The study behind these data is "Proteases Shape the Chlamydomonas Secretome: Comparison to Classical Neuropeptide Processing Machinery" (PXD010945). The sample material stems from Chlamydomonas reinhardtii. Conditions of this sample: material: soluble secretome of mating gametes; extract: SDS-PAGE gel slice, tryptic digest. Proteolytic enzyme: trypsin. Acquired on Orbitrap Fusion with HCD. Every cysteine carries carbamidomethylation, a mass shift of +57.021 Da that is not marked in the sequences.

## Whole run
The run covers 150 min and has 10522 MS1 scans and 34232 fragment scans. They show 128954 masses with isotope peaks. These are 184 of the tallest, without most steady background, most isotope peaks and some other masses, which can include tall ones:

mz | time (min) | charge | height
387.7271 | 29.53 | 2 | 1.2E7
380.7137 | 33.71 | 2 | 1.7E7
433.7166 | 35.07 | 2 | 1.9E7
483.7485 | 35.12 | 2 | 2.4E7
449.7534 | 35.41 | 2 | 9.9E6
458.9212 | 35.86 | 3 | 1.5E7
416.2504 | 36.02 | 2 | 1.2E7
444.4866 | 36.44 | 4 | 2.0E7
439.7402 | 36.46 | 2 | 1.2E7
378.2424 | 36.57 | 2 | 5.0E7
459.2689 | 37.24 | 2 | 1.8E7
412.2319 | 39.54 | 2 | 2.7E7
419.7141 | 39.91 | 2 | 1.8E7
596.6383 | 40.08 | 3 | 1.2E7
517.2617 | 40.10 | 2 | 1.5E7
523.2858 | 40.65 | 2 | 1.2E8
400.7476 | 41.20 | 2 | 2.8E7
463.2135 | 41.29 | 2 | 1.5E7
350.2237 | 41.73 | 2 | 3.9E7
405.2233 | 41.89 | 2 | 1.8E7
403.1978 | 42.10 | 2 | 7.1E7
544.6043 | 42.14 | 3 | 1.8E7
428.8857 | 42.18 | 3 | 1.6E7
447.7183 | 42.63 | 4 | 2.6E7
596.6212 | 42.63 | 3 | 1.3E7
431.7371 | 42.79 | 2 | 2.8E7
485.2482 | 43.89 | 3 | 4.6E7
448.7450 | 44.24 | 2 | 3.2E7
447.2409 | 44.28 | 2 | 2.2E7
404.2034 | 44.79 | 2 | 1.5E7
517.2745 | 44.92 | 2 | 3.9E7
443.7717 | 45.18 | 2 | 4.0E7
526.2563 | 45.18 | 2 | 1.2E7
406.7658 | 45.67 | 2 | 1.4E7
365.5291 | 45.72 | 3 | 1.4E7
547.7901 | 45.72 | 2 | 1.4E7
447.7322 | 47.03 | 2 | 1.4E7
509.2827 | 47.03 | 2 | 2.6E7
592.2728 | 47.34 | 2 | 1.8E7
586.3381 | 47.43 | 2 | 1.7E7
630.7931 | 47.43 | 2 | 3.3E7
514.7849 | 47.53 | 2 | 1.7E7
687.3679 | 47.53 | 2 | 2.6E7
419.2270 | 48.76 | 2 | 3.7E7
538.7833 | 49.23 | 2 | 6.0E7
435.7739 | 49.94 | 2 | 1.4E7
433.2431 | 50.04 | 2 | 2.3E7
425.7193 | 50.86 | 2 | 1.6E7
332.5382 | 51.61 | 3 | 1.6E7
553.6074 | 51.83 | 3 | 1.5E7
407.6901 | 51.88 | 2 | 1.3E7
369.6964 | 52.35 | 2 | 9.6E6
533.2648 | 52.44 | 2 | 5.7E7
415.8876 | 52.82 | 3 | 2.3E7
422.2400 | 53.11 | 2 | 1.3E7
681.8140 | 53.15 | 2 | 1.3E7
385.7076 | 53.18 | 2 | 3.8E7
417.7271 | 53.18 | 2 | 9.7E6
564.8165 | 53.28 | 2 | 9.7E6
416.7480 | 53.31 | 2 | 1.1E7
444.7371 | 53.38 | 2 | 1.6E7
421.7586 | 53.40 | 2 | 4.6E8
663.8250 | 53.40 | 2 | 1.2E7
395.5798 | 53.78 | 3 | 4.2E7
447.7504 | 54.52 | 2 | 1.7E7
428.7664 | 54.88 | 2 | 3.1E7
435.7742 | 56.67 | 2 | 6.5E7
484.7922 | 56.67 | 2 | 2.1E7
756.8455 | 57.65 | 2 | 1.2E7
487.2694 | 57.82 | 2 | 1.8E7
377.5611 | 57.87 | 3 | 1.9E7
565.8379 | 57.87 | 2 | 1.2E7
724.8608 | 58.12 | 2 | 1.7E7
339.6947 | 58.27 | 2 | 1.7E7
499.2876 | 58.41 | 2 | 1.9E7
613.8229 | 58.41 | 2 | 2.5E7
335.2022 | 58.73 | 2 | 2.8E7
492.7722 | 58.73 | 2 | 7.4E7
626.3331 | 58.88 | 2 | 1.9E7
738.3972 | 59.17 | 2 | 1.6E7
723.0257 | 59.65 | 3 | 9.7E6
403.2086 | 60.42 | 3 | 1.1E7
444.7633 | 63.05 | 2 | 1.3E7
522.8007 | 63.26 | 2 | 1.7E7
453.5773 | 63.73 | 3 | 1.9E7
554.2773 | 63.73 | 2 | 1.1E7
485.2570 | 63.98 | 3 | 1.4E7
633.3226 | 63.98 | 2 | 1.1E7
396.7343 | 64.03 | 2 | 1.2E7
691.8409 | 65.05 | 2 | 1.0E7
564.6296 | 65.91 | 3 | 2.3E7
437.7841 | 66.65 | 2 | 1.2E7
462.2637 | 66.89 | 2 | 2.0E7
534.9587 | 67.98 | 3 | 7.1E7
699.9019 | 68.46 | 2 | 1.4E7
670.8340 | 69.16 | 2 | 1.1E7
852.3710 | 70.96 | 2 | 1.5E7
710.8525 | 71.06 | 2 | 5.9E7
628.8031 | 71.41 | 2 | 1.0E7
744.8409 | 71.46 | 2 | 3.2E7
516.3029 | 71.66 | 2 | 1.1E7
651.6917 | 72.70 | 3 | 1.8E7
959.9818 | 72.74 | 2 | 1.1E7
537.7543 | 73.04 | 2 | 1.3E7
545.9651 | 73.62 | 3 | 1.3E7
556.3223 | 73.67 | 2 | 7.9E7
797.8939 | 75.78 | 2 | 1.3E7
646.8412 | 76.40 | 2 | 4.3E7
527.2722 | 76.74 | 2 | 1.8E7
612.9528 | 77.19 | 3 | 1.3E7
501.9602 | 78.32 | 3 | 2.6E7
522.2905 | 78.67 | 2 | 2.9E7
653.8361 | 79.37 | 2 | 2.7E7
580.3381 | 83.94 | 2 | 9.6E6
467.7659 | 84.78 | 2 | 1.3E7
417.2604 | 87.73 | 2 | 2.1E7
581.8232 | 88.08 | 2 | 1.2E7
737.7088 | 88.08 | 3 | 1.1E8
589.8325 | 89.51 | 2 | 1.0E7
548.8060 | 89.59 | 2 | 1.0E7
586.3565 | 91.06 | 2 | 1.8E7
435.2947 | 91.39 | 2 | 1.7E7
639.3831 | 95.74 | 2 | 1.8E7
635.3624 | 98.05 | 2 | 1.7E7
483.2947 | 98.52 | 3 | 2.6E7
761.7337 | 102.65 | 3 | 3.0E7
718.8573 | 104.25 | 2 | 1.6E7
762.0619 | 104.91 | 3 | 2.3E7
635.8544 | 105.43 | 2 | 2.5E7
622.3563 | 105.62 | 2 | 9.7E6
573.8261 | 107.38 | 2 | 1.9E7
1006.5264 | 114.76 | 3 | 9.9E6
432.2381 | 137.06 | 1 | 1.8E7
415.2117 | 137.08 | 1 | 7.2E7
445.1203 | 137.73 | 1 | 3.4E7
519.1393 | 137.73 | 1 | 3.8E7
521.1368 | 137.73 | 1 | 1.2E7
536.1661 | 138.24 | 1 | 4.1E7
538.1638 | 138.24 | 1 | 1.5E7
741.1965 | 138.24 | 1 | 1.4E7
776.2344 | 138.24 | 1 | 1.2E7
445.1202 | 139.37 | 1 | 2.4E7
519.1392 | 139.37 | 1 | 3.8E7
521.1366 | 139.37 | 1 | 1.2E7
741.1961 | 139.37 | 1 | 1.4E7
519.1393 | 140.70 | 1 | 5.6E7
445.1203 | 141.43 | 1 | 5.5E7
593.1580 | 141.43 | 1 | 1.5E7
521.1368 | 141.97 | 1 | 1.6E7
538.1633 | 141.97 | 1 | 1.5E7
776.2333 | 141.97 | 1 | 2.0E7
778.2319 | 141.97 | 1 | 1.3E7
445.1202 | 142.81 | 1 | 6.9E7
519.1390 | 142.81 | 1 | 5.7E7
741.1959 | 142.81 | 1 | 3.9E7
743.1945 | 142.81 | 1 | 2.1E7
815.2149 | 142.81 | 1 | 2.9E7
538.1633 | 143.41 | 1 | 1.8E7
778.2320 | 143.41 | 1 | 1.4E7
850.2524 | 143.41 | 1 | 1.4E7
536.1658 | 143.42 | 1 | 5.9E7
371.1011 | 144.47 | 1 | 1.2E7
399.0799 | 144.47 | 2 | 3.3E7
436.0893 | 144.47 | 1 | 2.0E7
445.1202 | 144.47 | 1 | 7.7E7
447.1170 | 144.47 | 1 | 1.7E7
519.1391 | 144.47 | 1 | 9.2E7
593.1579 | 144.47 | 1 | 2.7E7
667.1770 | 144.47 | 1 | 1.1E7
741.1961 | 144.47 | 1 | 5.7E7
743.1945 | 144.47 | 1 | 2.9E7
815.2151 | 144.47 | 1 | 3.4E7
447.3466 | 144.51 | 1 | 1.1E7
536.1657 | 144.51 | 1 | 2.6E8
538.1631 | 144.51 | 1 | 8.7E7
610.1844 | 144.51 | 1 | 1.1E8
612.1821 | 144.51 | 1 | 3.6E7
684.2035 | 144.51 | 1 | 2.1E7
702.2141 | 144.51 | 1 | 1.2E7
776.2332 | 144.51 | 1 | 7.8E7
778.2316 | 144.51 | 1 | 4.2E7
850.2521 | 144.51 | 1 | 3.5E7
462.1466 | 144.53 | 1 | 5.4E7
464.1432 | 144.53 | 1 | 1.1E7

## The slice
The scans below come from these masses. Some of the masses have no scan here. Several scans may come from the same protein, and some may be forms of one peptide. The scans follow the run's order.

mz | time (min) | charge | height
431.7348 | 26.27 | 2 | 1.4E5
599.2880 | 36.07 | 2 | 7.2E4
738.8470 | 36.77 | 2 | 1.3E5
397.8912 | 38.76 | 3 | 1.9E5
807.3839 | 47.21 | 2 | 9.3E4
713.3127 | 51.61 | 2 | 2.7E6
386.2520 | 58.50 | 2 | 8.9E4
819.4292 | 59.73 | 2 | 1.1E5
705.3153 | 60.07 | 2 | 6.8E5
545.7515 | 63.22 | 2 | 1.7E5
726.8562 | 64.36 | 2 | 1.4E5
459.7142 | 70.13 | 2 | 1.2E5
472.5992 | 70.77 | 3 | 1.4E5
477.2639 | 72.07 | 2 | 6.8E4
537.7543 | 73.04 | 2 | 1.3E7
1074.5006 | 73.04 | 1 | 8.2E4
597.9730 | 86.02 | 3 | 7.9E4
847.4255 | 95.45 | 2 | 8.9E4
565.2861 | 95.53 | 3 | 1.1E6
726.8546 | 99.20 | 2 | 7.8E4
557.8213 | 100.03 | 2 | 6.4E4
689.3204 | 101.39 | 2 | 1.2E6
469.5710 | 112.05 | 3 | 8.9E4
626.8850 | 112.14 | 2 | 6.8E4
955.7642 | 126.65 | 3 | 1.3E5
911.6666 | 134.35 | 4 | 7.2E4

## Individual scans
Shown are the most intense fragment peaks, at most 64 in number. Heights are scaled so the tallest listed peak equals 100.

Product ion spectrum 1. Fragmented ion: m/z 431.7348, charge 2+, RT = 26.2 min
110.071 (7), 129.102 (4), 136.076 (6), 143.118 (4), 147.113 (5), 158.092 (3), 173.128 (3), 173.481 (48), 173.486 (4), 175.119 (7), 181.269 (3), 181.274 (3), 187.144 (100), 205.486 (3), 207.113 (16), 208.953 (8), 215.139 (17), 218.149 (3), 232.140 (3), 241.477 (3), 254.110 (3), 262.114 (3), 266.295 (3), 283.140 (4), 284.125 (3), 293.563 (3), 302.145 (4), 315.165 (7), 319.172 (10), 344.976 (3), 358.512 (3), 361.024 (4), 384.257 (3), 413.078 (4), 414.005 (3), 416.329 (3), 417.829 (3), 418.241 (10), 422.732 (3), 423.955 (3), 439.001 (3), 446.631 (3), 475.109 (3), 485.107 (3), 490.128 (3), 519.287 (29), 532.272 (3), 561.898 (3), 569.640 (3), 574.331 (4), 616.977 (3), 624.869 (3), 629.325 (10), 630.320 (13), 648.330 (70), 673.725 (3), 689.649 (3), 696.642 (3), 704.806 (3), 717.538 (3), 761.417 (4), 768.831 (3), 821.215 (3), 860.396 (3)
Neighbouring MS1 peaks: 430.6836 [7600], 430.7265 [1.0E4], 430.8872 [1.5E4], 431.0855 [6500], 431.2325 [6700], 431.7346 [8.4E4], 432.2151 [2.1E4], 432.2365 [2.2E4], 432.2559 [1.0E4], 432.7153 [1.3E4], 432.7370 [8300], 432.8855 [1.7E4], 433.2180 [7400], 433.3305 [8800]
Peak labels: 175.12 [y1], 232.14 [y2], 319.17 [y3], 418.24 [y4], 519.29 [y5], 648.33 [y6], 761.42 [y7], 215.14 [b2], 158.09 [y1-NH3], 302.15 [y3-NH3], 630.32 [y6-H2O], 187.14 [a2], 422.73 [parent-H2O++]
Shortlist:
#1 TLETVSGR (confidence 99%)
Protein: Pyridoxal phosphate homeostasis protein (CHLRE_01g010848v5, A0A2K3E5D8)

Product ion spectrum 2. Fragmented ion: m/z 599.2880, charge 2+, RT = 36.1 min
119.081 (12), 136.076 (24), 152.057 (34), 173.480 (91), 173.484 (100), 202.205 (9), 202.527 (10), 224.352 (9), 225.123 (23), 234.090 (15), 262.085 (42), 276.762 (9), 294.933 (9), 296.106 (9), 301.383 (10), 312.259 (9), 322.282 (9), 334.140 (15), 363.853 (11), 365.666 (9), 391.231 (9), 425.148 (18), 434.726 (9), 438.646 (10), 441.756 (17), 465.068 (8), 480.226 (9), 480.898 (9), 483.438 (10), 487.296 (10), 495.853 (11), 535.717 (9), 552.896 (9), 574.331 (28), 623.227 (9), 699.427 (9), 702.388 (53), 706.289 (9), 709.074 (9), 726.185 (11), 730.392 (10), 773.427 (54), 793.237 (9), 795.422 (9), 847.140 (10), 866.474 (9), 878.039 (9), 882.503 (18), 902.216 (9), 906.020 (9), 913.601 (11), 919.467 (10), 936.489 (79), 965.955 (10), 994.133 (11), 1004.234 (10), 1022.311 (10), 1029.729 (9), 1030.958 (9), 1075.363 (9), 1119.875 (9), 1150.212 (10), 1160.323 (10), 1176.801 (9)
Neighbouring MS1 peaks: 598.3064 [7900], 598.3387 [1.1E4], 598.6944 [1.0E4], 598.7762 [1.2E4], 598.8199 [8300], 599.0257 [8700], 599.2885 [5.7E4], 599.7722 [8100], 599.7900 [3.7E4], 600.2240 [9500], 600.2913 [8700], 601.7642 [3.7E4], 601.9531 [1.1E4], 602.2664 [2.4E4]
Peak labels: 487.30 [y4], 574.33 [y5], 702.39 [y6], 773.43 [y7], 936.49 [y8], 262.09 [b2], 425.15 [b3], 919.47 [y8-NH3], 234.09 [a2], 136.08 [Imm-Y]
Shortlist:
#1 TCYAQSAQIR (confidence 99%)
Protein: Small ribosomal subunit protein eS1 (CHLREDRAFT_168484, A8HS48)

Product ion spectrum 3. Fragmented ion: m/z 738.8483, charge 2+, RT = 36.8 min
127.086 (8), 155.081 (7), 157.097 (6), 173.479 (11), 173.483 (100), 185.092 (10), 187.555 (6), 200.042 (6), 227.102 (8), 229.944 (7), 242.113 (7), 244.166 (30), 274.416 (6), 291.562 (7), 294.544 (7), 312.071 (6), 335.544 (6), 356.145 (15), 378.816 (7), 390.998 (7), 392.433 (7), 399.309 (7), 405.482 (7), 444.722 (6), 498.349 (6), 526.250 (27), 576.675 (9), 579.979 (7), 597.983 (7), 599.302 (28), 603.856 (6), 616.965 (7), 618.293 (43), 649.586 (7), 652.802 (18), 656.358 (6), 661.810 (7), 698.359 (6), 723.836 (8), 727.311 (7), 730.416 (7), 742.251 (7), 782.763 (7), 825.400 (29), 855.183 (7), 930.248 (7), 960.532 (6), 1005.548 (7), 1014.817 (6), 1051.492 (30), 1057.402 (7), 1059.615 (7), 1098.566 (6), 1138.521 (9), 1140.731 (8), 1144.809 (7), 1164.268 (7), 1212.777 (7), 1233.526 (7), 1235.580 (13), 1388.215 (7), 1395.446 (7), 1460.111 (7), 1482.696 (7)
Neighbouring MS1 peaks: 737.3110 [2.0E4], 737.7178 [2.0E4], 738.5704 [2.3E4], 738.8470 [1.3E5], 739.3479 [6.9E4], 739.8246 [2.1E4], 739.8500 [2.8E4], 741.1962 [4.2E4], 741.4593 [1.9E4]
Peak labels: 244.17 [y2], 599.30 [y5], 825.40 [y7], 1051.49 [y9], 526.25 [y9++], 1138.52 [y10], 1235.58 [y11], 618.29 [y11++], 661.81 [y12++], 155.08 [b2], 242.11 [b3], 1233.53 [b12], 652.80 [y12-H2O++], 127.09 [a2], 356.15 [internal EPE]
Shortlist:
#1 GPSPSPEPEPEEPK (confidence 99%)
Protein: Ubiquitin fusion degradation protein (CHLRE_14g613350v5, A0A2K3CXE6)

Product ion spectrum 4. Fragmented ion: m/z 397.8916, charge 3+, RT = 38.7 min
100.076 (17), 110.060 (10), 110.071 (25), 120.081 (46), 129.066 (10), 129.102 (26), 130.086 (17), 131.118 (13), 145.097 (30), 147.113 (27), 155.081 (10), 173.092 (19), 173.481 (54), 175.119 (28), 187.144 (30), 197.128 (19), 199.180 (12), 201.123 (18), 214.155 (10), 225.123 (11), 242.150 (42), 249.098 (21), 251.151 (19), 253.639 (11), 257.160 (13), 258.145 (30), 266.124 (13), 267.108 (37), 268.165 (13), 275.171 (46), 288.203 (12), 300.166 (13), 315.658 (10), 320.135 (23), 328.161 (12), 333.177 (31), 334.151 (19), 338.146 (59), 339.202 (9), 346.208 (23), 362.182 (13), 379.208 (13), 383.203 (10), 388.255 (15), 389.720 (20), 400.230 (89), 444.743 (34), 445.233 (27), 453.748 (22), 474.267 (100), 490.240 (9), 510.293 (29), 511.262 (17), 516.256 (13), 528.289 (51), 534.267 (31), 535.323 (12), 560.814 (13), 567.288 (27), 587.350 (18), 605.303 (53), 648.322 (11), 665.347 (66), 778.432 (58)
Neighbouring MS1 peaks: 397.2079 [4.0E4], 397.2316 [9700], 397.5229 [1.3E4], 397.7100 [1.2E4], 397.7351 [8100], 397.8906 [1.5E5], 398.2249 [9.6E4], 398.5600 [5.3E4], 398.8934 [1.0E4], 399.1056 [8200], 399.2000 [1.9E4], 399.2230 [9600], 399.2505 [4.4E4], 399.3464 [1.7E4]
Peak labels: 175.12 [y1], 400.23 [y3], 528.29 [y4], 665.35 [y5], 333.18 [y5++], 778.43 [y6], 389.72 [y6++], 453.75 [y7++], 510.29 [y8++], 560.81 [y9++], 173.09 [b2], 383.20 [y3-NH3], 511.26 [y4-NH3], 648.32 [y5-NH3], 445.23 [y7-NH3++], 155.08 [b2-H2O], 268.17 [b3-H2O], 145.10 [a2], 379.21 [internal QLH], 110.07 [Imm-H]
Shortlist:
#1 ATLQLHQPQR (confidence 99%)
Protein: Bifunctional lysine-specific demethylase and histidyl-hydroxylase (CHLRE_07g356600v5, A0A2K3DLP9)
Likely co-fragmented peptide: EHAPVALGAAGAK (3+), giving 147.11 [y1], 267.11 [b2], 275.17 [y3], 338.15 [b3], 346.21 [y4], 474.27 [y6], 534.27 [b5], 587.35 [y7], 605.30 [b6]

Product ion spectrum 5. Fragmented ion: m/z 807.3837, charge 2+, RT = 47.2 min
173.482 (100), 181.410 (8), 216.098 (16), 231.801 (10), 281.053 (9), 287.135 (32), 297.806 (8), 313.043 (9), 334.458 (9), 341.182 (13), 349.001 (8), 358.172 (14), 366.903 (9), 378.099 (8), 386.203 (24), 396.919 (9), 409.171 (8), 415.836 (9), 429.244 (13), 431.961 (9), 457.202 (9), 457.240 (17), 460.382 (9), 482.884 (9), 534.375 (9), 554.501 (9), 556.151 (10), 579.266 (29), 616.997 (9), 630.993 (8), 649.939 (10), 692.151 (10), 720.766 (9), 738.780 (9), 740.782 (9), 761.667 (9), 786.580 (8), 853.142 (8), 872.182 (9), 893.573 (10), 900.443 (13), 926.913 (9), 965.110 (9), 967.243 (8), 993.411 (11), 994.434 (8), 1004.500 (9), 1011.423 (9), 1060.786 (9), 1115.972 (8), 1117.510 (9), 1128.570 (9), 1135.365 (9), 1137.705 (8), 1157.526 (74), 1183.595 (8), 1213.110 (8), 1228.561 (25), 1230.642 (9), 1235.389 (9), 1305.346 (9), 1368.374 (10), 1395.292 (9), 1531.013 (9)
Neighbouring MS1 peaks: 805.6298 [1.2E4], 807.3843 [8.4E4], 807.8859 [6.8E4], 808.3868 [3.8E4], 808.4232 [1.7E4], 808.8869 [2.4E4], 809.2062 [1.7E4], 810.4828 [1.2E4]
Peak labels: 900.44 [y9], 1157.53 [y11], 579.27 [y11++], 1228.56 [y12], 216.10 [b3], 287.14 [b4], 386.20 [b5], 457.24 [b6], 429.24 [a6]
Shortlist:
#1 SGAAVAPCGPGADDQLK (confidence 90%)
Protein: Flavodoxin-like domain-containing protein (CHLRE_12g531900v5, A0A2K3D4W9)

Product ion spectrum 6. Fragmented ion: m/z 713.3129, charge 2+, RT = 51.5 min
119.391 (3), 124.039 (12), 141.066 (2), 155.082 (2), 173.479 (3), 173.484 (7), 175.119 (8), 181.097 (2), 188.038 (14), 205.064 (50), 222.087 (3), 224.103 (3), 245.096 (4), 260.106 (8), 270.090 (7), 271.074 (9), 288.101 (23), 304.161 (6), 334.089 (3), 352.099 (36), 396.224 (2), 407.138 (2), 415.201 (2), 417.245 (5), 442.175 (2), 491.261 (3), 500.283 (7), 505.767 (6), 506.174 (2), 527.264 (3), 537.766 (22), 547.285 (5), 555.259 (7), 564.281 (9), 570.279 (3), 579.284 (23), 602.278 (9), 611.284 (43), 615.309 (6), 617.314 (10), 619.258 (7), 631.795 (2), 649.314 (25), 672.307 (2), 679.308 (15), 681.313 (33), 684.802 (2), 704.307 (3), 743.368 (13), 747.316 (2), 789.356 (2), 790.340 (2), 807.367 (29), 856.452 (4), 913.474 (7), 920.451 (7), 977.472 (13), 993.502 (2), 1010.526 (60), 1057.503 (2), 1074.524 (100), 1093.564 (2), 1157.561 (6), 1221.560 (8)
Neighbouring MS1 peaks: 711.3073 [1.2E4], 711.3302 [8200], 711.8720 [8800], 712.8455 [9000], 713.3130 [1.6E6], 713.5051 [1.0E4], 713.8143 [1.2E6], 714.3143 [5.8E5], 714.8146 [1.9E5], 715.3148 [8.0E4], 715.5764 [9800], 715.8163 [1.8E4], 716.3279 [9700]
Peak labels: 175.12 [y1], 304.16 [y2], 417.25 [y3], 564.28 [y4], 679.31 [y5], 807.37 [y6], 920.45 [y7], 977.47 [y8], 1074.52 [y9], 537.77 [y9++], 684.80 [y11++], 352.10 [b3], 506.17 [b5], 619.26 [b6], 747.32 [b7], 500.28 [y4-CH4SO], 615.31 [y5-CH4SO], 743.37 [y6-CH4SO], 789.36 [y6-H2O], 790.34 [y6-NH3], 856.45 [y7-CH4SO], 913.47 [y8-CH4SO], 1010.53 [y9-CH4SO], 1057.50 [y9-NH3], 505.77 [y9-CH4SO++], 334.09 [b3-H2O], 681.31 [parent-CH4SO++], 704.31 [parent-H2O++], 396.22 [internal PGIQ]
Shortlist:
#1 GMM[Dioxidation]PGIQDM[Oxidation]LER (confidence 80%)
#2 GM[Dioxidation]MPGIQDM[Oxidation]LER (confidence 10%)
Localization is not certain.
Protein: Ferredoxin--NADP reductase, chloroplastic (PETH, P53991)

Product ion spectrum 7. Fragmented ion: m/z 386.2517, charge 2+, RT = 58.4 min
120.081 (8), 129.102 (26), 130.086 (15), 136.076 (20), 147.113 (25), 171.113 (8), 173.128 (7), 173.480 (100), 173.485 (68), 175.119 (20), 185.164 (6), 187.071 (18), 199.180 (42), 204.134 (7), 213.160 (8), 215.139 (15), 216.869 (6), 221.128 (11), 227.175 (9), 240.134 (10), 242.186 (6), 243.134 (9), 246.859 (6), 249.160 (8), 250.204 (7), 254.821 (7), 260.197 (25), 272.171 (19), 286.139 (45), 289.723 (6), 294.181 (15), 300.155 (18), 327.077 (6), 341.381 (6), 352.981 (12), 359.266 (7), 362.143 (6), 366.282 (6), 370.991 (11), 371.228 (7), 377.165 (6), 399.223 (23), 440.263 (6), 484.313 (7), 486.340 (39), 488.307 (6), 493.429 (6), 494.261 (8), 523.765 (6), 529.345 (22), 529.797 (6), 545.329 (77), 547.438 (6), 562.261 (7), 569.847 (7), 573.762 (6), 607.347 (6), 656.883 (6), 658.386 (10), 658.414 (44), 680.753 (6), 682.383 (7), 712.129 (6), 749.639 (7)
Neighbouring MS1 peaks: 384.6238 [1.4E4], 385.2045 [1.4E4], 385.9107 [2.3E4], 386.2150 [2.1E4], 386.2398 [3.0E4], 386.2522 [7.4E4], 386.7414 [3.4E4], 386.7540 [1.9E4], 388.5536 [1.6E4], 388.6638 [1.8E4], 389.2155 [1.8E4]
Peak labels: 147.11 [y1], 260.20 [y2], 359.27 [y3], 488.31 [y4], 545.33 [y5], 658.41 [y6], 227.18 [b2], 129.10 [y1-H2O], 130.09 [y1-NH3], 242.19 [y2-H2O], 199.18 [a2], 286.14 [internal GEV], 300.16 [internal LGE], 399.22 [internal LGEV]
Shortlist:
#1 LLGEVIK (confidence 80%)
#2 ILGEVIK (confidence 15%)
Mass alone cannot separate the I and L versions.
Protein: Bifunctional lysine-specific demethylase and histidyl-hydroxylase (CHLRE_07g356600v5, A0A2K3DLP9)

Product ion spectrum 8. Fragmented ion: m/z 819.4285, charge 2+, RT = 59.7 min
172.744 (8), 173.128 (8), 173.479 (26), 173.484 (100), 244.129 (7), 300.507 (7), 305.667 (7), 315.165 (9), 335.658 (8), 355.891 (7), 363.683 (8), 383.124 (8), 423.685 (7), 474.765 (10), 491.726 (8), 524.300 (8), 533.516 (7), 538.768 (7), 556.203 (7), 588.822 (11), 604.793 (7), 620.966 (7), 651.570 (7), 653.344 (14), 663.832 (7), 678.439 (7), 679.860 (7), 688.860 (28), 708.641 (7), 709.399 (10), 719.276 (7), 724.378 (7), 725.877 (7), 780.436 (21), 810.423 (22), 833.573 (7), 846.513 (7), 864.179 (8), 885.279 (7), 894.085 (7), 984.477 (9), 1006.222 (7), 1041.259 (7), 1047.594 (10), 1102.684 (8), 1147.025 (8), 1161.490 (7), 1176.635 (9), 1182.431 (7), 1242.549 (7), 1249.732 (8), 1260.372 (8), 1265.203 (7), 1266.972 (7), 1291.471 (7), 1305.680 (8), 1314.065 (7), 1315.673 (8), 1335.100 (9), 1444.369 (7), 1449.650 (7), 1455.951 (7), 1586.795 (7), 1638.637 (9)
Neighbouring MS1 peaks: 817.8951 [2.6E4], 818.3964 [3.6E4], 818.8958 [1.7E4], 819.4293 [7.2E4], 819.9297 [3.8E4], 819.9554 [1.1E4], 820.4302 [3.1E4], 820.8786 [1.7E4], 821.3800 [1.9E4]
Peak labels: 709.40 [b7], 780.44 [b8], 474.77 [b10++], 1047.59 [b11], 524.30 [b11++], 1176.64 [b12], 588.82 [b12++], 1305.68 [b13], 653.34 [b13++], 688.86 [b14++], 724.38 [b15++], 244.13 [y3-H2O], 315.17 [y4-H2O], 679.86 [b14-H2O++], 810.42 [parent-H2O++]
Shortlist:
#1 IERPAAAAPAVEEAATA (confidence 99%)
Protein: Small ribosomal subunit protein eS1 (CHLREDRAFT_168484, A8HS48)

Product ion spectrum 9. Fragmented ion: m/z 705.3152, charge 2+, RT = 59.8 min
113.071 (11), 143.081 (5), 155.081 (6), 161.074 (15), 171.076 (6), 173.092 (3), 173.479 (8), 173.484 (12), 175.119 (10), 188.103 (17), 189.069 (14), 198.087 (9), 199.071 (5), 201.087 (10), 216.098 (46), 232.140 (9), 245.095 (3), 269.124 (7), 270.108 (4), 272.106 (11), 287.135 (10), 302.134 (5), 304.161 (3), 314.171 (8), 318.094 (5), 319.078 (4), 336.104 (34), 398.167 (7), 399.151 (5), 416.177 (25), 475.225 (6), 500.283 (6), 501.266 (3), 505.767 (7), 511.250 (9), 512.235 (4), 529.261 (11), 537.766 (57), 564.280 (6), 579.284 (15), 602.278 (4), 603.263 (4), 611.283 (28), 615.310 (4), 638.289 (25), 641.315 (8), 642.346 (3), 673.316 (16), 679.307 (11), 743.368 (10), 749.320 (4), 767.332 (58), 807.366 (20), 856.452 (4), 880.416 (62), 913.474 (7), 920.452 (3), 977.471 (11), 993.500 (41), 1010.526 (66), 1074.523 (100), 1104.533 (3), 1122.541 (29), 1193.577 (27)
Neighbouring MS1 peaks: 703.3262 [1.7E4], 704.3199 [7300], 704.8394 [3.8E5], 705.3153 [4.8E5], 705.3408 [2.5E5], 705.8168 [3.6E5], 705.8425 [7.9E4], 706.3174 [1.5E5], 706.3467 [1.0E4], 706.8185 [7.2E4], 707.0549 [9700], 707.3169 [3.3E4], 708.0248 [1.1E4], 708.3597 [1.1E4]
Peak labels: 175.12 [y1], 304.16 [y2], 564.28 [y4], 679.31 [y5], 807.37 [y6], 920.45 [y7], 977.47 [y8], 1074.52 [y9], 537.77 [y9++], 611.28 [y10++], 189.07 [b2], 336.10 [b3], 603.26 [b6], 287.14 [y2-NH3], 500.28 [y4-CH4SO], 615.31 [y5-CH4SO], 743.37 [y6-CH4SO], 856.45 [y7-CH4SO], 913.47 [y8-CH4SO], 1010.53 [y9-CH4SO], 505.77 [y9-CH4SO++], 579.28 [y10-CH4SO++], 602.28 [y10-H2O++], 272.11 [b3-CH4SO], 318.09 [b3-H2O], 161.07 [a2], 673.32 [parent-CH4SO++], 511.25 [internal PGIQD]
Shortlist:
#1 GMM[Oxidation]PGIQDM[Oxidation]LER (confidence 99%)
Protein: Ferredoxin--NADP reductase, chloroplastic (PETH, P53991)
Likely co-fragmented peptide: NTAELIEYNEGR (2+), giving 216.10 [b2], 232.14 [y2], 416.18 [b4], 475.23 [y4], 529.26 [b5], 638.29 [y5], 642.35 [b6], 767.33 [y6], 880.42 [y7], 993.50 [y8], 1122.54 [y9], 1193.58 [y10]

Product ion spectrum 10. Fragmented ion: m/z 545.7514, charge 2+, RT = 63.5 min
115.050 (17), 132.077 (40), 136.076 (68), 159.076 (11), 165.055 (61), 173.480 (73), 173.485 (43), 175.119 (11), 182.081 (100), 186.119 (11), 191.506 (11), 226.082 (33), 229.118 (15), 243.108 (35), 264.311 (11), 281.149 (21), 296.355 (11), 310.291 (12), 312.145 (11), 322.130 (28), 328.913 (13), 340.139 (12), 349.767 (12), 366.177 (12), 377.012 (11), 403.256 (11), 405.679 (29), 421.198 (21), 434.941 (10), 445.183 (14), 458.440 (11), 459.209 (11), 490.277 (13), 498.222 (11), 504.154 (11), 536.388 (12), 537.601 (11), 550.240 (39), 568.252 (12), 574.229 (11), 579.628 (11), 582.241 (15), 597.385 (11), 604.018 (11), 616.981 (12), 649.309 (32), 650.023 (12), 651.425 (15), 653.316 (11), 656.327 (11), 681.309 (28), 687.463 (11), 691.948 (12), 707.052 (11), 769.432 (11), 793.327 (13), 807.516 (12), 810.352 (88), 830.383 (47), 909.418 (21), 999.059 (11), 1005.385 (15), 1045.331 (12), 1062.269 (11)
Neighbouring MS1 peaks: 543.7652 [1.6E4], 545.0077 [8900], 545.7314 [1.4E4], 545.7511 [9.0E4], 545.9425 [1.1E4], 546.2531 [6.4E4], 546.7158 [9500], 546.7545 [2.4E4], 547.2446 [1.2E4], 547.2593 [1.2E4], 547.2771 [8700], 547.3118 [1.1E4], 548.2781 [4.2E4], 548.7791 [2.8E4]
Peak labels: 182.08 [y1], 281.15 [y2], 243.11 [b2], 445.18 [b3], 582.24 [b4], 681.31 [b5], 810.35 [b6], 405.68 [b6++], 909.42 [b7], 830.38 [y6-H2O], 226.08 [b2-NH3], 793.33 [b6-NH3], 653.32 [a5], 366.18 [internal HVE], 568.25 [internal W[Oxidation]HVE], 136.08 [Imm-Y]
Shortlist:
#1 NQW[Oxidation]HVEVY (confidence 75%)
Protein: Ferredoxin--NADP reductase, chloroplastic (PETH, P53991), if the peptide is right

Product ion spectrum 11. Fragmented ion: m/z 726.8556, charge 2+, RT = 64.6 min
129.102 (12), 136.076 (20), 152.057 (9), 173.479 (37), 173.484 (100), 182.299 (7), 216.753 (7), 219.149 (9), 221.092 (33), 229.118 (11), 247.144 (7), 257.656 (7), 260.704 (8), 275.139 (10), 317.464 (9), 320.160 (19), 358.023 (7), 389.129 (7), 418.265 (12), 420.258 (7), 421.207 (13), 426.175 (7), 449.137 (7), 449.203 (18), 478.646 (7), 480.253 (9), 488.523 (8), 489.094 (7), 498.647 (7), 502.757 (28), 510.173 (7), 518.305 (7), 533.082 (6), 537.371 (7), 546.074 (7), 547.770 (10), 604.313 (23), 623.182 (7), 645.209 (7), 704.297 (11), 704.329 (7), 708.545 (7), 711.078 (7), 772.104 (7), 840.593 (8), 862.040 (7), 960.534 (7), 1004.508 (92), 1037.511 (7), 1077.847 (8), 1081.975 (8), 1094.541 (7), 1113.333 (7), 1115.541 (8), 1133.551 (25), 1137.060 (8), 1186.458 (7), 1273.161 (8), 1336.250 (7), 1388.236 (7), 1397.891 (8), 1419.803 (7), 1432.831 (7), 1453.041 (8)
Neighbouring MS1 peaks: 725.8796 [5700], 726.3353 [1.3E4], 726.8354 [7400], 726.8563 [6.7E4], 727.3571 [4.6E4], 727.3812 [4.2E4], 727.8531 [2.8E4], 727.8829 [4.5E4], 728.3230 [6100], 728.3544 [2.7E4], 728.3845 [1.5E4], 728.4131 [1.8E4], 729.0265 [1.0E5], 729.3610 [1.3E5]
Peak labels: 418.27 [y4], 1004.51 [y9], 502.76 [y9++], 1133.55 [y10], 221.09 [b2], 320.16 [b3], 449.20 [b4], 129.10 [y1-H2O], 1115.54 [y10-H2O], 421.21 [a4], 136.08 [Imm-Y]
Shortlist:
#1 YGVEPTECVSLAK (confidence 90%)
Protein: Pyridoxal phosphate homeostasis protein (CHLRE_01g010848v5, A0A2K3E5D8)

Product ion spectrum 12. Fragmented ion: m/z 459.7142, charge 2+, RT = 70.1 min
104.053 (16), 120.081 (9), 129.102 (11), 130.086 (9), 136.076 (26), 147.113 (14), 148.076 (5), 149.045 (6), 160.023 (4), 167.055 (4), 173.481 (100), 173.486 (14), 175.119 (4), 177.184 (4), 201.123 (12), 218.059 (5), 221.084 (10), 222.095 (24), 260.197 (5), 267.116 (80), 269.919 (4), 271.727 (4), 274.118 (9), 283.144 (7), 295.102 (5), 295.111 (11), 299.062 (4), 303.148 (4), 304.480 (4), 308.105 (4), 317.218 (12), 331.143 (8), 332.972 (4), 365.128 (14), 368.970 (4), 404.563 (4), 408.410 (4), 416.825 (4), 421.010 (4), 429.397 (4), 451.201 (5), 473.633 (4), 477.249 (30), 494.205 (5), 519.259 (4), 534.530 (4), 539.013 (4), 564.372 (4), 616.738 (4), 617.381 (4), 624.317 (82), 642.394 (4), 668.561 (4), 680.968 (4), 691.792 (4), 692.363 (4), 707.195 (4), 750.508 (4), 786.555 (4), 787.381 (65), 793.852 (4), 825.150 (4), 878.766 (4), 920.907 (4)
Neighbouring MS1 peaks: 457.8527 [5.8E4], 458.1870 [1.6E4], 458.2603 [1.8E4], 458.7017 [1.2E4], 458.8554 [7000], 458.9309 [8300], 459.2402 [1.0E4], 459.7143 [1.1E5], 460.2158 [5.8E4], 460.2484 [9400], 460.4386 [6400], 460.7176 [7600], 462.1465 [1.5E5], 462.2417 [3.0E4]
Peak labels: 147.11 [y1], 260.20 [y2], 317.22 [y3], 477.25 [y4], 624.32 [y5], 787.38 [y6], 295.11 [b2], 129.10 [y1-H2O], 130.09 [y1-NH3], 267.12 [a2], 451.20 [parent-NH3++], 218.06 [internal CG], 308.11 [internal FC], 331.14 [internal CGL], 365.13 [internal FCG], 104.05 [Imm-M], 120.08 [Imm-F], 136.08 [Imm-Y]
Shortlist:
#1 MYFCGLK (confidence 99%)
Protein: Ferredoxin--NADP reductase, chloroplastic (PETH, P53991)

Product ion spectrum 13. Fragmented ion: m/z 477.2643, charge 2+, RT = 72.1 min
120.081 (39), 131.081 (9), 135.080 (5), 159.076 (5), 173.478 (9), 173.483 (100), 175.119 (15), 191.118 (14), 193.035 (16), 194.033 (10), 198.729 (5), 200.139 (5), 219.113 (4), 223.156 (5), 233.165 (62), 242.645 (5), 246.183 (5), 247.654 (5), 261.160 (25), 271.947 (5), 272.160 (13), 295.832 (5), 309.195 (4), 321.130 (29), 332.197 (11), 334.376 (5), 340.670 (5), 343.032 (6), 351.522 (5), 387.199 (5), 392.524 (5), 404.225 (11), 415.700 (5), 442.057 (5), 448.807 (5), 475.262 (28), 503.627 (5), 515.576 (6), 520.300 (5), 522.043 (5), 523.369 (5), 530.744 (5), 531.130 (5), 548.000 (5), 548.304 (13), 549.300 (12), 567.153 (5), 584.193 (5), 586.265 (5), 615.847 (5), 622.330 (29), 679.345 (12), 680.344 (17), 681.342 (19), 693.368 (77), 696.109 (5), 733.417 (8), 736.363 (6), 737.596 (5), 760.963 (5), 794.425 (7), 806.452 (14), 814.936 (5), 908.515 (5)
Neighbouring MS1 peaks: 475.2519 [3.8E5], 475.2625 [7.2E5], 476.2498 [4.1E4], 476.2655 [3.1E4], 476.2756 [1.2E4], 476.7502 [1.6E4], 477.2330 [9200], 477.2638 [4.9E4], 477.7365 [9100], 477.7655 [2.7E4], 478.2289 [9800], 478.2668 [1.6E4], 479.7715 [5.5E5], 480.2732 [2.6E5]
Peak labels: 175.12 [y1], 404.23 [y4], 475.26 [y5], 622.33 [y6], 693.37 [y7], 806.45 [y8], 261.16 [b2], 332.20 [b3], 387.20 [y4-NH3], 233.17 [a2], 120.08 [Imm-F]
Shortlist:
#1 FLAFAGTAR (confidence 99%)
Protein: Ubiquitin fusion degradation protein (CHLRE_14g613350v5, A0A2K3CXE6)

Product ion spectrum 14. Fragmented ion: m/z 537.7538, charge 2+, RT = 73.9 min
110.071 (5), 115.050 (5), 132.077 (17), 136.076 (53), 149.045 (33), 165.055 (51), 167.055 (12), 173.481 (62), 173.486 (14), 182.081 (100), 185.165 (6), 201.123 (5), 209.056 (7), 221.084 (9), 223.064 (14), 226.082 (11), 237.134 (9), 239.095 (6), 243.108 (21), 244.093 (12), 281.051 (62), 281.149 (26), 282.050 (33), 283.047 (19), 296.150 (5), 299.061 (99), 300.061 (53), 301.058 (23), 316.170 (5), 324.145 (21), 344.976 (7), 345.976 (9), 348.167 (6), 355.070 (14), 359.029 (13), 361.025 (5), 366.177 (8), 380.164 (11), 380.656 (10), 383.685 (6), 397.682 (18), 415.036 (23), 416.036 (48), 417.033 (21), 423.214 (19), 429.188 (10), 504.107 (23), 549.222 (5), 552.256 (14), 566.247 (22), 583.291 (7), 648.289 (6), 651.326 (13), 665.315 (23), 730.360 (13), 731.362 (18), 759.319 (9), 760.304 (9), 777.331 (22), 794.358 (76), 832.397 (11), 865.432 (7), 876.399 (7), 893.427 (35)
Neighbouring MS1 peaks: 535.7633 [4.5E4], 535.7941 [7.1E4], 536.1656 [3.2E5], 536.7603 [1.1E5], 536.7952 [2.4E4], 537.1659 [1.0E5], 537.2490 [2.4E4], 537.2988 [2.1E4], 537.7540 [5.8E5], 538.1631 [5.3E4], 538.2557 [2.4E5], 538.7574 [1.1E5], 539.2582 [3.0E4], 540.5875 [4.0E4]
Peak labels: 182.08 [y1], 281.15 [y2], 832.40 [y6], 243.11 [b2], 429.19 [b3], 566.25 [b4], 665.32 [b5], 794.36 [b6], 397.68 [b6++], 893.43 [b7], 226.08 [b2-NH3], 549.22 [b4-NH3], 648.29 [b5-NH3], 777.33 [b6-NH3], 876.40 [b7-NH3], 865.43 [a7], 348.17 [internal HVE-H2O], 366.18 [internal HVE], 423.21 [internal WHV], 552.26 [internal WHVE], 110.07 [Imm-H], 136.08 [Imm-Y]
Shortlist:
#1 NQWHVEVY (confidence 99%)
Protein: Ferredoxin--NADP reductase, chloroplastic (PETH, P53991)

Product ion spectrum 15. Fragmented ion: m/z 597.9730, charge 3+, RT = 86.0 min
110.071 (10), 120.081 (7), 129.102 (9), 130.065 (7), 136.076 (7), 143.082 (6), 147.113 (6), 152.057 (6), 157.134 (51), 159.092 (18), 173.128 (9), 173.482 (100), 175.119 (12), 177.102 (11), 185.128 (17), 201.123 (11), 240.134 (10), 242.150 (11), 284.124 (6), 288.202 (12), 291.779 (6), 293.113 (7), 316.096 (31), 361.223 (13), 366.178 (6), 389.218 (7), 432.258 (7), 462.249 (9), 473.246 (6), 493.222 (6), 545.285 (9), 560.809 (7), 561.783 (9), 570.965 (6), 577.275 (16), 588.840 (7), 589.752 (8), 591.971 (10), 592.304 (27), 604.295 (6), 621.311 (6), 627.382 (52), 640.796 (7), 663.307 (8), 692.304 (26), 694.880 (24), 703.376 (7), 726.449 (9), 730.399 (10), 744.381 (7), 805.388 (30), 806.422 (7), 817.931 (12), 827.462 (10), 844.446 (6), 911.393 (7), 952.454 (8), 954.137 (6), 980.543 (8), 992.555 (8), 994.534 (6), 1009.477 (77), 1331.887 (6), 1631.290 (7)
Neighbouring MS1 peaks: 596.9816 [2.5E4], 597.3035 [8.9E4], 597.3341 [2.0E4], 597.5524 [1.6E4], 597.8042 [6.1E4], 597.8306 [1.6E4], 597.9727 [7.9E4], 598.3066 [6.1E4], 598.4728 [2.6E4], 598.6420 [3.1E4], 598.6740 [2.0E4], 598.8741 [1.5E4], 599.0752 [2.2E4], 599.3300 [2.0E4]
Peak labels: 175.12 [y1], 288.20 [y2], 627.38 [y5], 726.45 [y6], 432.26 [y7++], 992.56 [y8], 588.84 [y10++], 694.88 [y12++], 730.40 [y13++], 316.10 [b3-NH3], 911.39 [b9-H2O], 591.97 [parent-H2O+++], 592.30 [parent-NH3+++], 284.12 [internal APD], 366.18 [internal EHV], 663.31 [internal PDALEH], 110.07 [Imm-H]
Shortlist:
#1 QGM[Oxidation]APDALEHVPLELR (confidence 99%)
Protein: Bifunctional lysine-specific demethylase and histidyl-hydroxylase (CHLRE_07g356600v5, A0A2K3DLP9)

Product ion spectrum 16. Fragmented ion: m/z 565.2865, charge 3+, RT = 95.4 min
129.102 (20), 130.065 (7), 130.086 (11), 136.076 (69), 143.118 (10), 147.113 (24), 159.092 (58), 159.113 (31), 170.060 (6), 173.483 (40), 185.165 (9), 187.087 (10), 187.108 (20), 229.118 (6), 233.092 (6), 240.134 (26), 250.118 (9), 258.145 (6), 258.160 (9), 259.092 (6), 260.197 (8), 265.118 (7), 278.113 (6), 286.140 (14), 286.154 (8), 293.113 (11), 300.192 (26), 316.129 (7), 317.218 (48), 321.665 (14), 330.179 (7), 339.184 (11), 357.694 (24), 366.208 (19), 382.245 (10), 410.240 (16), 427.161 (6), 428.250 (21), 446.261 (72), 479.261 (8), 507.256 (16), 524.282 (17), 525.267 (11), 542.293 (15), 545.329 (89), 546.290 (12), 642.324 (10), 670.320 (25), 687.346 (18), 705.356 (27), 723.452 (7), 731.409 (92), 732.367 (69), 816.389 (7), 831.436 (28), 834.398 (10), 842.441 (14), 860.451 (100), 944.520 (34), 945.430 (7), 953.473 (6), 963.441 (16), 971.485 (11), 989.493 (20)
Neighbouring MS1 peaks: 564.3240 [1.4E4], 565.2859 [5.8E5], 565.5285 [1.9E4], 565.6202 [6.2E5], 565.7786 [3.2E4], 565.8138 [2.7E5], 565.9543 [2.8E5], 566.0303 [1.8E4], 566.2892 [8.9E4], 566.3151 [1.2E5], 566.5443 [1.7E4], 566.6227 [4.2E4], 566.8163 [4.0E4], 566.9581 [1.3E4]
Peak labels: 147.11 [y1], 260.20 [y2], 317.22 [y3], 159.11 [y3++], 446.26 [y4], 545.33 [y5], 731.41 [y6], 366.21 [y6++], 860.45 [y7], 989.49 [y8], 258.15 [b2], 428.25 [b4], 542.29 [b5], 705.36 [b6], 834.40 [b7], 963.44 [b8], 129.10 [y1-H2O], 130.09 [y1-NH3], 300.19 [y3-NH3], 357.69 [y6-NH3++], 842.44 [y7-H2O], 971.49 [y8-H2O], 240.13 [b2-H2O], 410.24 [b4-H2O], 524.28 [b5-H2O], 525.27 [b5-NH3], 687.35 [b6-H2O], 816.39 [b7-H2O], 945.43 [b8-H2O], 229.12 [internal VE], 250.12 [internal NY-CO], 258.16 [internal WV-CO], 259.09 [internal EE], 265.12 [internal YE-CO], 278.11 [internal NY], 286.14 [internal VEG], 286.15 [internal WV], 293.11 [internal YE], 316.13 [internal EW], 136.08 [Imm-Y], 159.09 [Imm-W]
Shortlist:
#1 EKGLNYEEWVEGLK (confidence 99%)
Protein: Ferredoxin--NADP reductase, chloroplastic (PETH, P53991)

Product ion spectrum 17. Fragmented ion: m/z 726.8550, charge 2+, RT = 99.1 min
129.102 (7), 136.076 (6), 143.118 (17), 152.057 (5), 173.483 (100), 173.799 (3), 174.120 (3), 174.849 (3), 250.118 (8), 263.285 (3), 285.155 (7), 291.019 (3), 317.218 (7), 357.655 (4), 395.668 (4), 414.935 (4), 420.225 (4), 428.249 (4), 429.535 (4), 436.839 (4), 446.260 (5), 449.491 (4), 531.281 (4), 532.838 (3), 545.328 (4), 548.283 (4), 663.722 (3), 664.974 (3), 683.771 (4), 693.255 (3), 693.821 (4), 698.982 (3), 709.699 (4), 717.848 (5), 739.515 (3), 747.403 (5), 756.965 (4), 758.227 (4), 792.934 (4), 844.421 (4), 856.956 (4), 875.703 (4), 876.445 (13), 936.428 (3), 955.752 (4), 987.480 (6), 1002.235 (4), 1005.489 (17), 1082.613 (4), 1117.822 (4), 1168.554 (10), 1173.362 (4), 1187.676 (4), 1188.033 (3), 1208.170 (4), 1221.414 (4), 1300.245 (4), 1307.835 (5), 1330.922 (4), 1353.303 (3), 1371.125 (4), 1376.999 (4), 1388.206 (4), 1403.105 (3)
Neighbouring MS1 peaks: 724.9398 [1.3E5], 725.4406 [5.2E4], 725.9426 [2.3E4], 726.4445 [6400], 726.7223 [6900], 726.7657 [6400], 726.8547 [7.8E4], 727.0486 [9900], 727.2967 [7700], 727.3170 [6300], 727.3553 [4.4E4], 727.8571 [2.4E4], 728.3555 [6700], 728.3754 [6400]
Relative to scan 16, this peptide measures about 241.14 Da lighter. Shared peaks include that scan's y3, y4 and y5.
Peak labels: 317.22 [y3], 446.26 [y4], 545.33 [y5], 747.40 [y6], 876.45 [y7], 1005.49 [y8], 1168.55 [y9], 285.16 [b3], 129.10 [y1-H2O], 428.25 [y4-H2O], 987.48 [y8-H2O], 143.12 [a2], 717.85 [parent-H2O++], 136.08 [Imm-Y]
Shortlist:
#1 GLNYEEW[Oxidation]VEGLK (confidence 90%)
Protein: Ferredoxin--NADP reductase, chloroplastic (PETH, P53991)

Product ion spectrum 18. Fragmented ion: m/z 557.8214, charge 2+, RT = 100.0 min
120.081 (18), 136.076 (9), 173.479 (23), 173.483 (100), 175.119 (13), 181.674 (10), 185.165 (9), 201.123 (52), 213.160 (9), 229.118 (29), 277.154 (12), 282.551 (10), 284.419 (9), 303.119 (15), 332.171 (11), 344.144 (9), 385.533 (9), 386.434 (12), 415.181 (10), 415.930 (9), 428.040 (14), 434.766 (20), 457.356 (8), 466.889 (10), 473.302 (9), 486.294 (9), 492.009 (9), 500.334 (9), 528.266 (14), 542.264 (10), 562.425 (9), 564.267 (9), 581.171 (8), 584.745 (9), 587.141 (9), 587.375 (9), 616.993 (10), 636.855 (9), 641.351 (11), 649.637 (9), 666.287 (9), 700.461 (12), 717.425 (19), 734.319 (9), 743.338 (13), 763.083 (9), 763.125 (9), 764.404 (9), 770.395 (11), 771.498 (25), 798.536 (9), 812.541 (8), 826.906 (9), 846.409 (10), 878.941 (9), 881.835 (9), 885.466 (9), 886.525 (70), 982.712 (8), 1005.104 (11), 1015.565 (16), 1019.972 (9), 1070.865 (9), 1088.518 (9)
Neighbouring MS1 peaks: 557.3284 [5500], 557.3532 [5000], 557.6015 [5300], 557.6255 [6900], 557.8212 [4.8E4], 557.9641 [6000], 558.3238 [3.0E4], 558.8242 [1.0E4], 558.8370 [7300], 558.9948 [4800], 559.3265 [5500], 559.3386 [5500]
Peak labels: 587.38 [y5], 700.46 [y6], 771.50 [y7], 886.53 [y8], 1015.57 [y9], 229.12 [b2], 344.14 [b3], 415.18 [b4], 528.27 [b5], 201.12 [a2]
Shortlist:
#1 VEDALDLLVK (confidence 99%)
Protein: Protein kinase domain-containing protein (CHLRE_10g431950v5, A0A2K3D9X3)

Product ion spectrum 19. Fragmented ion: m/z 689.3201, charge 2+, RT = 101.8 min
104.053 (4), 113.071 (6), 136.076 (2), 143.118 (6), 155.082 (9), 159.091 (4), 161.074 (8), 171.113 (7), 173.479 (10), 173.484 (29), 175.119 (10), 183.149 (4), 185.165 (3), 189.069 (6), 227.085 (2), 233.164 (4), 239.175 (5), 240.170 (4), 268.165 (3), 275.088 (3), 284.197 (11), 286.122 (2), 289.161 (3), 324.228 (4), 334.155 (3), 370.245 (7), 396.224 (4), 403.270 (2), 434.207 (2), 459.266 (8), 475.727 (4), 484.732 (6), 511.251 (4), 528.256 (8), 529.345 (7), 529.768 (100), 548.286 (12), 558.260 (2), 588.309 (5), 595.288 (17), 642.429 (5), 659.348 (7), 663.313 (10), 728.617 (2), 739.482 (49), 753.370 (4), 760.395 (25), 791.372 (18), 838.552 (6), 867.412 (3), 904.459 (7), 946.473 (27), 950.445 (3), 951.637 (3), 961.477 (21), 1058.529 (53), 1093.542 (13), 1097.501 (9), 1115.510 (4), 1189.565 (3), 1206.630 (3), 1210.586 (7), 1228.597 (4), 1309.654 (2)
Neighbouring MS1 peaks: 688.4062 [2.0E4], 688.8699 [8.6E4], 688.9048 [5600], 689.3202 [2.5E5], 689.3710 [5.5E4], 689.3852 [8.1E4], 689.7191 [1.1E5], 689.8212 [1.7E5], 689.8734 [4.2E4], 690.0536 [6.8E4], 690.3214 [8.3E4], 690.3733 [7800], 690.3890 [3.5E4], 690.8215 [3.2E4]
Against scan 9, this peptide measures about 31.99 Da lighter. The peaks in common include that scan's b2 and y1. Moved by the same mass, divided by the ion's charge: that scan's y10++ to 595.29.
Peak labels: 175.12 [y1], 548.29 [y4], 663.31 [y5], 791.37 [y6], 904.46 [y7], 961.48 [y8], 1058.53 [y9], 529.77 [y9++], 1189.57 [y10], 595.29 [y10++], 189.07 [b2], 161.07 [a2], 143.12 [internal GI-CO], 155.08 [internal PG], 171.11 [internal GI], 268.17 [internal PGI], 286.12 [internal MPG], 396.22 [internal PGIQ], 511.25 [internal PGIQD], 104.05 [Imm-M]
Shortlist:
#1 GMMPGIQDMLER (confidence 99%)
Protein: Ferredoxin--NADP reductase, chloroplastic (PETH, P53991)
Likely co-fragmented peptide: EPYRPQNTELVPLLLQR (3+), giving 529.35 [y4], 642.43 [y5], 739.48 [y6], 838.55 [y7], 951.64 [y8], 1115.51 [b9], 1228.60 [b10]

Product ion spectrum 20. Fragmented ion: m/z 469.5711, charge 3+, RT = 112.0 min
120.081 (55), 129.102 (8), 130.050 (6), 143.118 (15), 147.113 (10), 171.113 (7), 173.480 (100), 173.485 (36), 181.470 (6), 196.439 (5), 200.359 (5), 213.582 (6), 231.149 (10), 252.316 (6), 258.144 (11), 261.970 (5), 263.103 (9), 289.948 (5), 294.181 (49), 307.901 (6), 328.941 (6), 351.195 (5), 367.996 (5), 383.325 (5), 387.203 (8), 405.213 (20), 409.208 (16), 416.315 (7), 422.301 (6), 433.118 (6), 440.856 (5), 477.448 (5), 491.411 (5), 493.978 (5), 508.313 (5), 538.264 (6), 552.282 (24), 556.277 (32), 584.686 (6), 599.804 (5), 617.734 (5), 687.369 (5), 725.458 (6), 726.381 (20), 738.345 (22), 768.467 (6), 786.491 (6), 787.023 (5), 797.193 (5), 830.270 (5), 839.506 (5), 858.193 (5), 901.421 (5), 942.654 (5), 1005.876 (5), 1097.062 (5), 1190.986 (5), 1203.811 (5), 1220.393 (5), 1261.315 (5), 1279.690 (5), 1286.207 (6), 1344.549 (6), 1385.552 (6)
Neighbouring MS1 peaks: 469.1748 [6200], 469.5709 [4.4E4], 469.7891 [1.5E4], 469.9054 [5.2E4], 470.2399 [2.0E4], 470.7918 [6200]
Peak labels: 147.11 [y1], 294.18 [y2], 409.21 [y3], 556.28 [y4], 726.38 [y6], 258.14 [b2], 405.21 [b3], 552.28 [b4], 738.35 [b6], 129.10 [y1-H2O], 538.26 [y4-H2O], 387.20 [b3-H2O], 120.08 [Imm-F]
Shortlist:
#1 KEFFEGLFDFK (confidence 99%)
Protein: Bifunctional lysine-specific demethylase and histidyl-hydroxylase (CHLRE_07g356600v5, A0A2K3DLP9)

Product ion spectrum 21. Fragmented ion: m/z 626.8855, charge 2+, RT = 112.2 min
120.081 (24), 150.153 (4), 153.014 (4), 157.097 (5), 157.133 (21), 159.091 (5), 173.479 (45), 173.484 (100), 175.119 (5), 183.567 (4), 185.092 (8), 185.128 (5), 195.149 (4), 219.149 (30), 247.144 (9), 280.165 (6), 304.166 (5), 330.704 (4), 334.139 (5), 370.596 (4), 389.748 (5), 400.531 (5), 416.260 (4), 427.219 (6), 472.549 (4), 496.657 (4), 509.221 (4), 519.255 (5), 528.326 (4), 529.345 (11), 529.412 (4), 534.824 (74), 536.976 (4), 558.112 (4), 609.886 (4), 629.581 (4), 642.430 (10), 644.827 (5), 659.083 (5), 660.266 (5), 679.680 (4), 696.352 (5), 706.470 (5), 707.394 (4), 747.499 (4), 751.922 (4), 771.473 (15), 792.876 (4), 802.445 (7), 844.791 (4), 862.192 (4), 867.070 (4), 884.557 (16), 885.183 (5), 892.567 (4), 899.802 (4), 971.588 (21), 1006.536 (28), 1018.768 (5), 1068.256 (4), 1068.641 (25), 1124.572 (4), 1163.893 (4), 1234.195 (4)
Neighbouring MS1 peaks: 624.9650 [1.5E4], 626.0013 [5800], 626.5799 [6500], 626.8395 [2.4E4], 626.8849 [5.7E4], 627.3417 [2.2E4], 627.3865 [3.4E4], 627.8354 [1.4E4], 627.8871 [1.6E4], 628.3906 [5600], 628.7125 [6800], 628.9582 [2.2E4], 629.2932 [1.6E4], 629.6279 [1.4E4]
Peak labels: 175.12 [y1], 416.26 [y3], 529.35 [y4], 642.43 [y5], 771.47 [y6], 884.56 [y7], 971.59 [y8], 1068.64 [y9], 534.82 [y9++], 185.13 [b2], 157.13 [a2], 427.22 [internal PSLE]
Shortlist:
#1 AIPSLELLLQR (confidence 99%)
Protein: Flavodoxin-like domain-containing protein (CHLRE_12g531900v5, A0A2K3D4W9)

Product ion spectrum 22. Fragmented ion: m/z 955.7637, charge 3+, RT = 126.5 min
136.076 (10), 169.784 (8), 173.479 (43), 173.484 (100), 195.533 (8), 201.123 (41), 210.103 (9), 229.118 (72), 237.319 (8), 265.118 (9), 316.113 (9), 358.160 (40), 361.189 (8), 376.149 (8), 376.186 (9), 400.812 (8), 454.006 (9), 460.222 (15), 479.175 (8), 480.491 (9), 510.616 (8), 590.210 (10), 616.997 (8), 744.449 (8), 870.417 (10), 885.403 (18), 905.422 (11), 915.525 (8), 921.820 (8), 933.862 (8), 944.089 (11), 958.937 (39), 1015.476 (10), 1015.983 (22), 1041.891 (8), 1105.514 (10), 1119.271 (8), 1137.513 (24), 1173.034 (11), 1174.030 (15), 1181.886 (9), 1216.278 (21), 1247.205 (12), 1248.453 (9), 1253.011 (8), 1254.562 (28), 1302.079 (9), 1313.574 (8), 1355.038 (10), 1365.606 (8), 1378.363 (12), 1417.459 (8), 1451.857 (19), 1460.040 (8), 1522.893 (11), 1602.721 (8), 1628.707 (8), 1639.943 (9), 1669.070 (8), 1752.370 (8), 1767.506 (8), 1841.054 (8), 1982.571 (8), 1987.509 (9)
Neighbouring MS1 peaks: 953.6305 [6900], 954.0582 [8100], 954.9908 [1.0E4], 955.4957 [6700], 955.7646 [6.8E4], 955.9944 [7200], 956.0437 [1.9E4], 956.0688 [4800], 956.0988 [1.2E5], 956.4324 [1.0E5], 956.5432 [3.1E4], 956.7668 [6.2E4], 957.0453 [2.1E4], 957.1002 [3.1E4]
Peak labels: 1313.57 [y11], 885.40 [y15++], 958.94 [y16++], 1015.48 [y17++], 1137.51 [y19++], 1173.03 [y20++], 1254.56 [y21++], 229.12 [b2], 358.16 [b3], 460.22 [y4-NH3], 870.42 [y7-CH4SO], 1105.51 [y19-CH4SO++], 201.12 [a2], 316.11 [internal ADE], 376.19 [internal IFD], 479.18 [internal EYAD], 136.08 [Imm-Y], 1015.98 [y17++ isotope]
Shortlist:
#1 VEEYADEIFDLLDNGAHM[Oxidation]YFCGLK (confidence 90%)
Protein: Ferredoxin--NADP reductase, chloroplastic (PETH, P53991)

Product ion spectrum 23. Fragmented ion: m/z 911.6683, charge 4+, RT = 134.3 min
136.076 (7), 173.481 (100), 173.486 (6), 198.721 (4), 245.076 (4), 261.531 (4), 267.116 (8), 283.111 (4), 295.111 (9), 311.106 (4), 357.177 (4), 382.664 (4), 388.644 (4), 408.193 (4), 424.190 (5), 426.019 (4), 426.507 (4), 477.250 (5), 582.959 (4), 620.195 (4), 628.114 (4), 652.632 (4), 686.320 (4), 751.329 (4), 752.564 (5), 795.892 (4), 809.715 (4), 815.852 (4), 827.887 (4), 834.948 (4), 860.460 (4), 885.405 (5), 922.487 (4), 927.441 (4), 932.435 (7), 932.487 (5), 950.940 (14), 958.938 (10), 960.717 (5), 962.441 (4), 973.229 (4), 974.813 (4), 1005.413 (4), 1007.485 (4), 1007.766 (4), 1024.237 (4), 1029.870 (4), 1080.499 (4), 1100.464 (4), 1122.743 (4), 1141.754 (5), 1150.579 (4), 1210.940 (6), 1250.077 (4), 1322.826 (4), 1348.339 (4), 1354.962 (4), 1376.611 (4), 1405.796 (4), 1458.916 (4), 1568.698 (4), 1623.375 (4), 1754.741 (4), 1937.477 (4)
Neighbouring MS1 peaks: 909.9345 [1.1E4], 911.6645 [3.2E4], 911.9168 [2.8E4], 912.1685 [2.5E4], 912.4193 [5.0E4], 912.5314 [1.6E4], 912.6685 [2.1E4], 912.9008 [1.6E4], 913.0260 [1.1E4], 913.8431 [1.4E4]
Peak labels: 477.25 [y4], 827.89 [y14++], 885.41 [y15++], 958.94 [y16++], 295.11 [b2], 408.19 [b3], 1007.49 [b8], 795.89 [y14-CH4SO++], 267.12 [a2], 136.08 [Imm-Y]
Shortlist:
#1 MYIQDKVEEYADEIFDLLDNGAHM[Oxidation]YFCGLK (confidence 50%)
#2 M[Oxidation]YIQDKVEEYADEIFDLLDNGAHMYFCGLK (confidence 10%)
Localization is not certain.
Protein: Ferredoxin--NADP reductase, chloroplastic (PETH, P53991), if the peptide is right

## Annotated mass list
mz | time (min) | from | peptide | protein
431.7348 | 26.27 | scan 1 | TLETVSGR | Pyridoxal phosphate homeostasis protein (A0A2K3E5D8)
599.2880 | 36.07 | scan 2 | TCYAQSAQIR | CHLREDRAFT_168484
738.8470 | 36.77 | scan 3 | GPSPSPEPEPEEPK | Ubiquitin fusion degradation protein (A0A2K3CXE6)
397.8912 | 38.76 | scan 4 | ATLQLHQPQR | Bifunctional lysine-specific demethylase and histidyl-hydroxylase (A0A2K3DLP9)
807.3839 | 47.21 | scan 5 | SGAAVAPCGPGADDQLK | Flavodoxin-like domain-containing protein (A0A2K3D4W9)
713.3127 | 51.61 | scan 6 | GMM[Dioxidation]PGIQDM[Oxidation]LER (site uncertain) | PETH
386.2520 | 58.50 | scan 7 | LLGEVIK (I or L uncertain) | Bifunctional lysine-specific demethylase and histidyl-hydroxylase (A0A2K3DLP9)
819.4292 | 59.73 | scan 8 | IERPAAAAPAVEEAATA | CHLREDRAFT_168484
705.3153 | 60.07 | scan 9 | GMM[Oxidation]PGIQDM[Oxidation]LER | PETH
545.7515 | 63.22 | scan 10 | NQW[Oxidation]HVEVY (uncertain) | PETH, if the peptide is right
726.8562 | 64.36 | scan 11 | YGVEPTECVSLAK | Pyridoxal phosphate homeostasis protein (A0A2K3E5D8)
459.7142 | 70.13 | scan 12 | MYFCGLK | PETH
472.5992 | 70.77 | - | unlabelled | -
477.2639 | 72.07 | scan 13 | FLAFAGTAR | Ubiquitin fusion degradation protein (A0A2K3CXE6)
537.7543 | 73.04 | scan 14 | NQWHVEVY | PETH
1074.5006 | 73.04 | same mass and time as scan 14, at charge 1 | NQWHVEVY | PETH
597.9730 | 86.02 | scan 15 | QGM[Oxidation]APDALEHVPLELR | Bifunctional lysine-specific demethylase and histidyl-hydroxylase (A0A2K3DLP9)
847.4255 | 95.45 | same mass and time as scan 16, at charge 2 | EKGLNYEEWVEGLK | PETH
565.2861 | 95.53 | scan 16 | EKGLNYEEWVEGLK | PETH
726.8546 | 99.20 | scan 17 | GLNYEEW[Oxidation]VEGLK | PETH
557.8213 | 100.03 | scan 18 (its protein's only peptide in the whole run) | VEDALDLLVK | Protein kinase domain-containing protein (A0A2K3D9X3) (rests on one peptide)
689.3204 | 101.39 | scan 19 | GMMPGIQDMLER | PETH
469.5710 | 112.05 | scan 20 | KEFFEGLFDFK | Bifunctional lysine-specific demethylase and histidyl-hydroxylase (A0A2K3DLP9)
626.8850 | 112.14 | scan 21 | AIPSLELLLQR | Flavodoxin-like domain-containing protein (A0A2K3D4W9)
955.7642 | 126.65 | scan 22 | VEEYADEIFDLLDNGAHM[Oxidation]YFCGLK | PETH
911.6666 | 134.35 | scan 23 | MYIQDKVEEYADEIFDLLDNGAHM[Oxidation]YFCGLK (only a guess) | PETH, if the peptide is right

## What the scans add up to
- Scans 1 and 11: 2 peptides of Pyridoxal phosphate homeostasis protein (CHLRE_01g010848v5, A0A2K3E5D8). These scans cover residues 115-122 and 141-153 of its 248 residues.
- Scans 2 and 8: 2 peptides of Small ribosomal subunit protein eS1 (CHLREDRAFT_168484, A8HS48). These scans cover residues 153-162 and 243-259 of its 259 residues.
- Scans 3 and 13: 2 peptides of Ubiquitin fusion degradation protein (CHLRE_14g613350v5, A0A2K3CXE6). These scans cover residues 216-238 of its 359 residues.
- Scans 4, 7, 15 and 20: 4 peptides of Bifunctional lysine-specific demethylase and histidyl-hydroxylase (CHLRE_07g356600v5, A0A2K3DLP9). These scans cover residues 89-99, 182-191 and 317-339 of its 774 residues.
- Scans 5 and 21: 2 peptides of Flavodoxin-like domain-containing protein (CHLRE_12g531900v5, A0A2K3D4W9). These scans cover residues 159-169 and 219-235 of its 722 residues.
- Scans 6, 9, 12, 14, 16, 17, 19 and 22: 6 peptides of Ferredoxin--NADP reductase, chloroplastic (PETH, P53991). These scans cover residues 292-327, 331-344 and 347-354 of its 354 residues. Scans 10 and 23 may belong here too.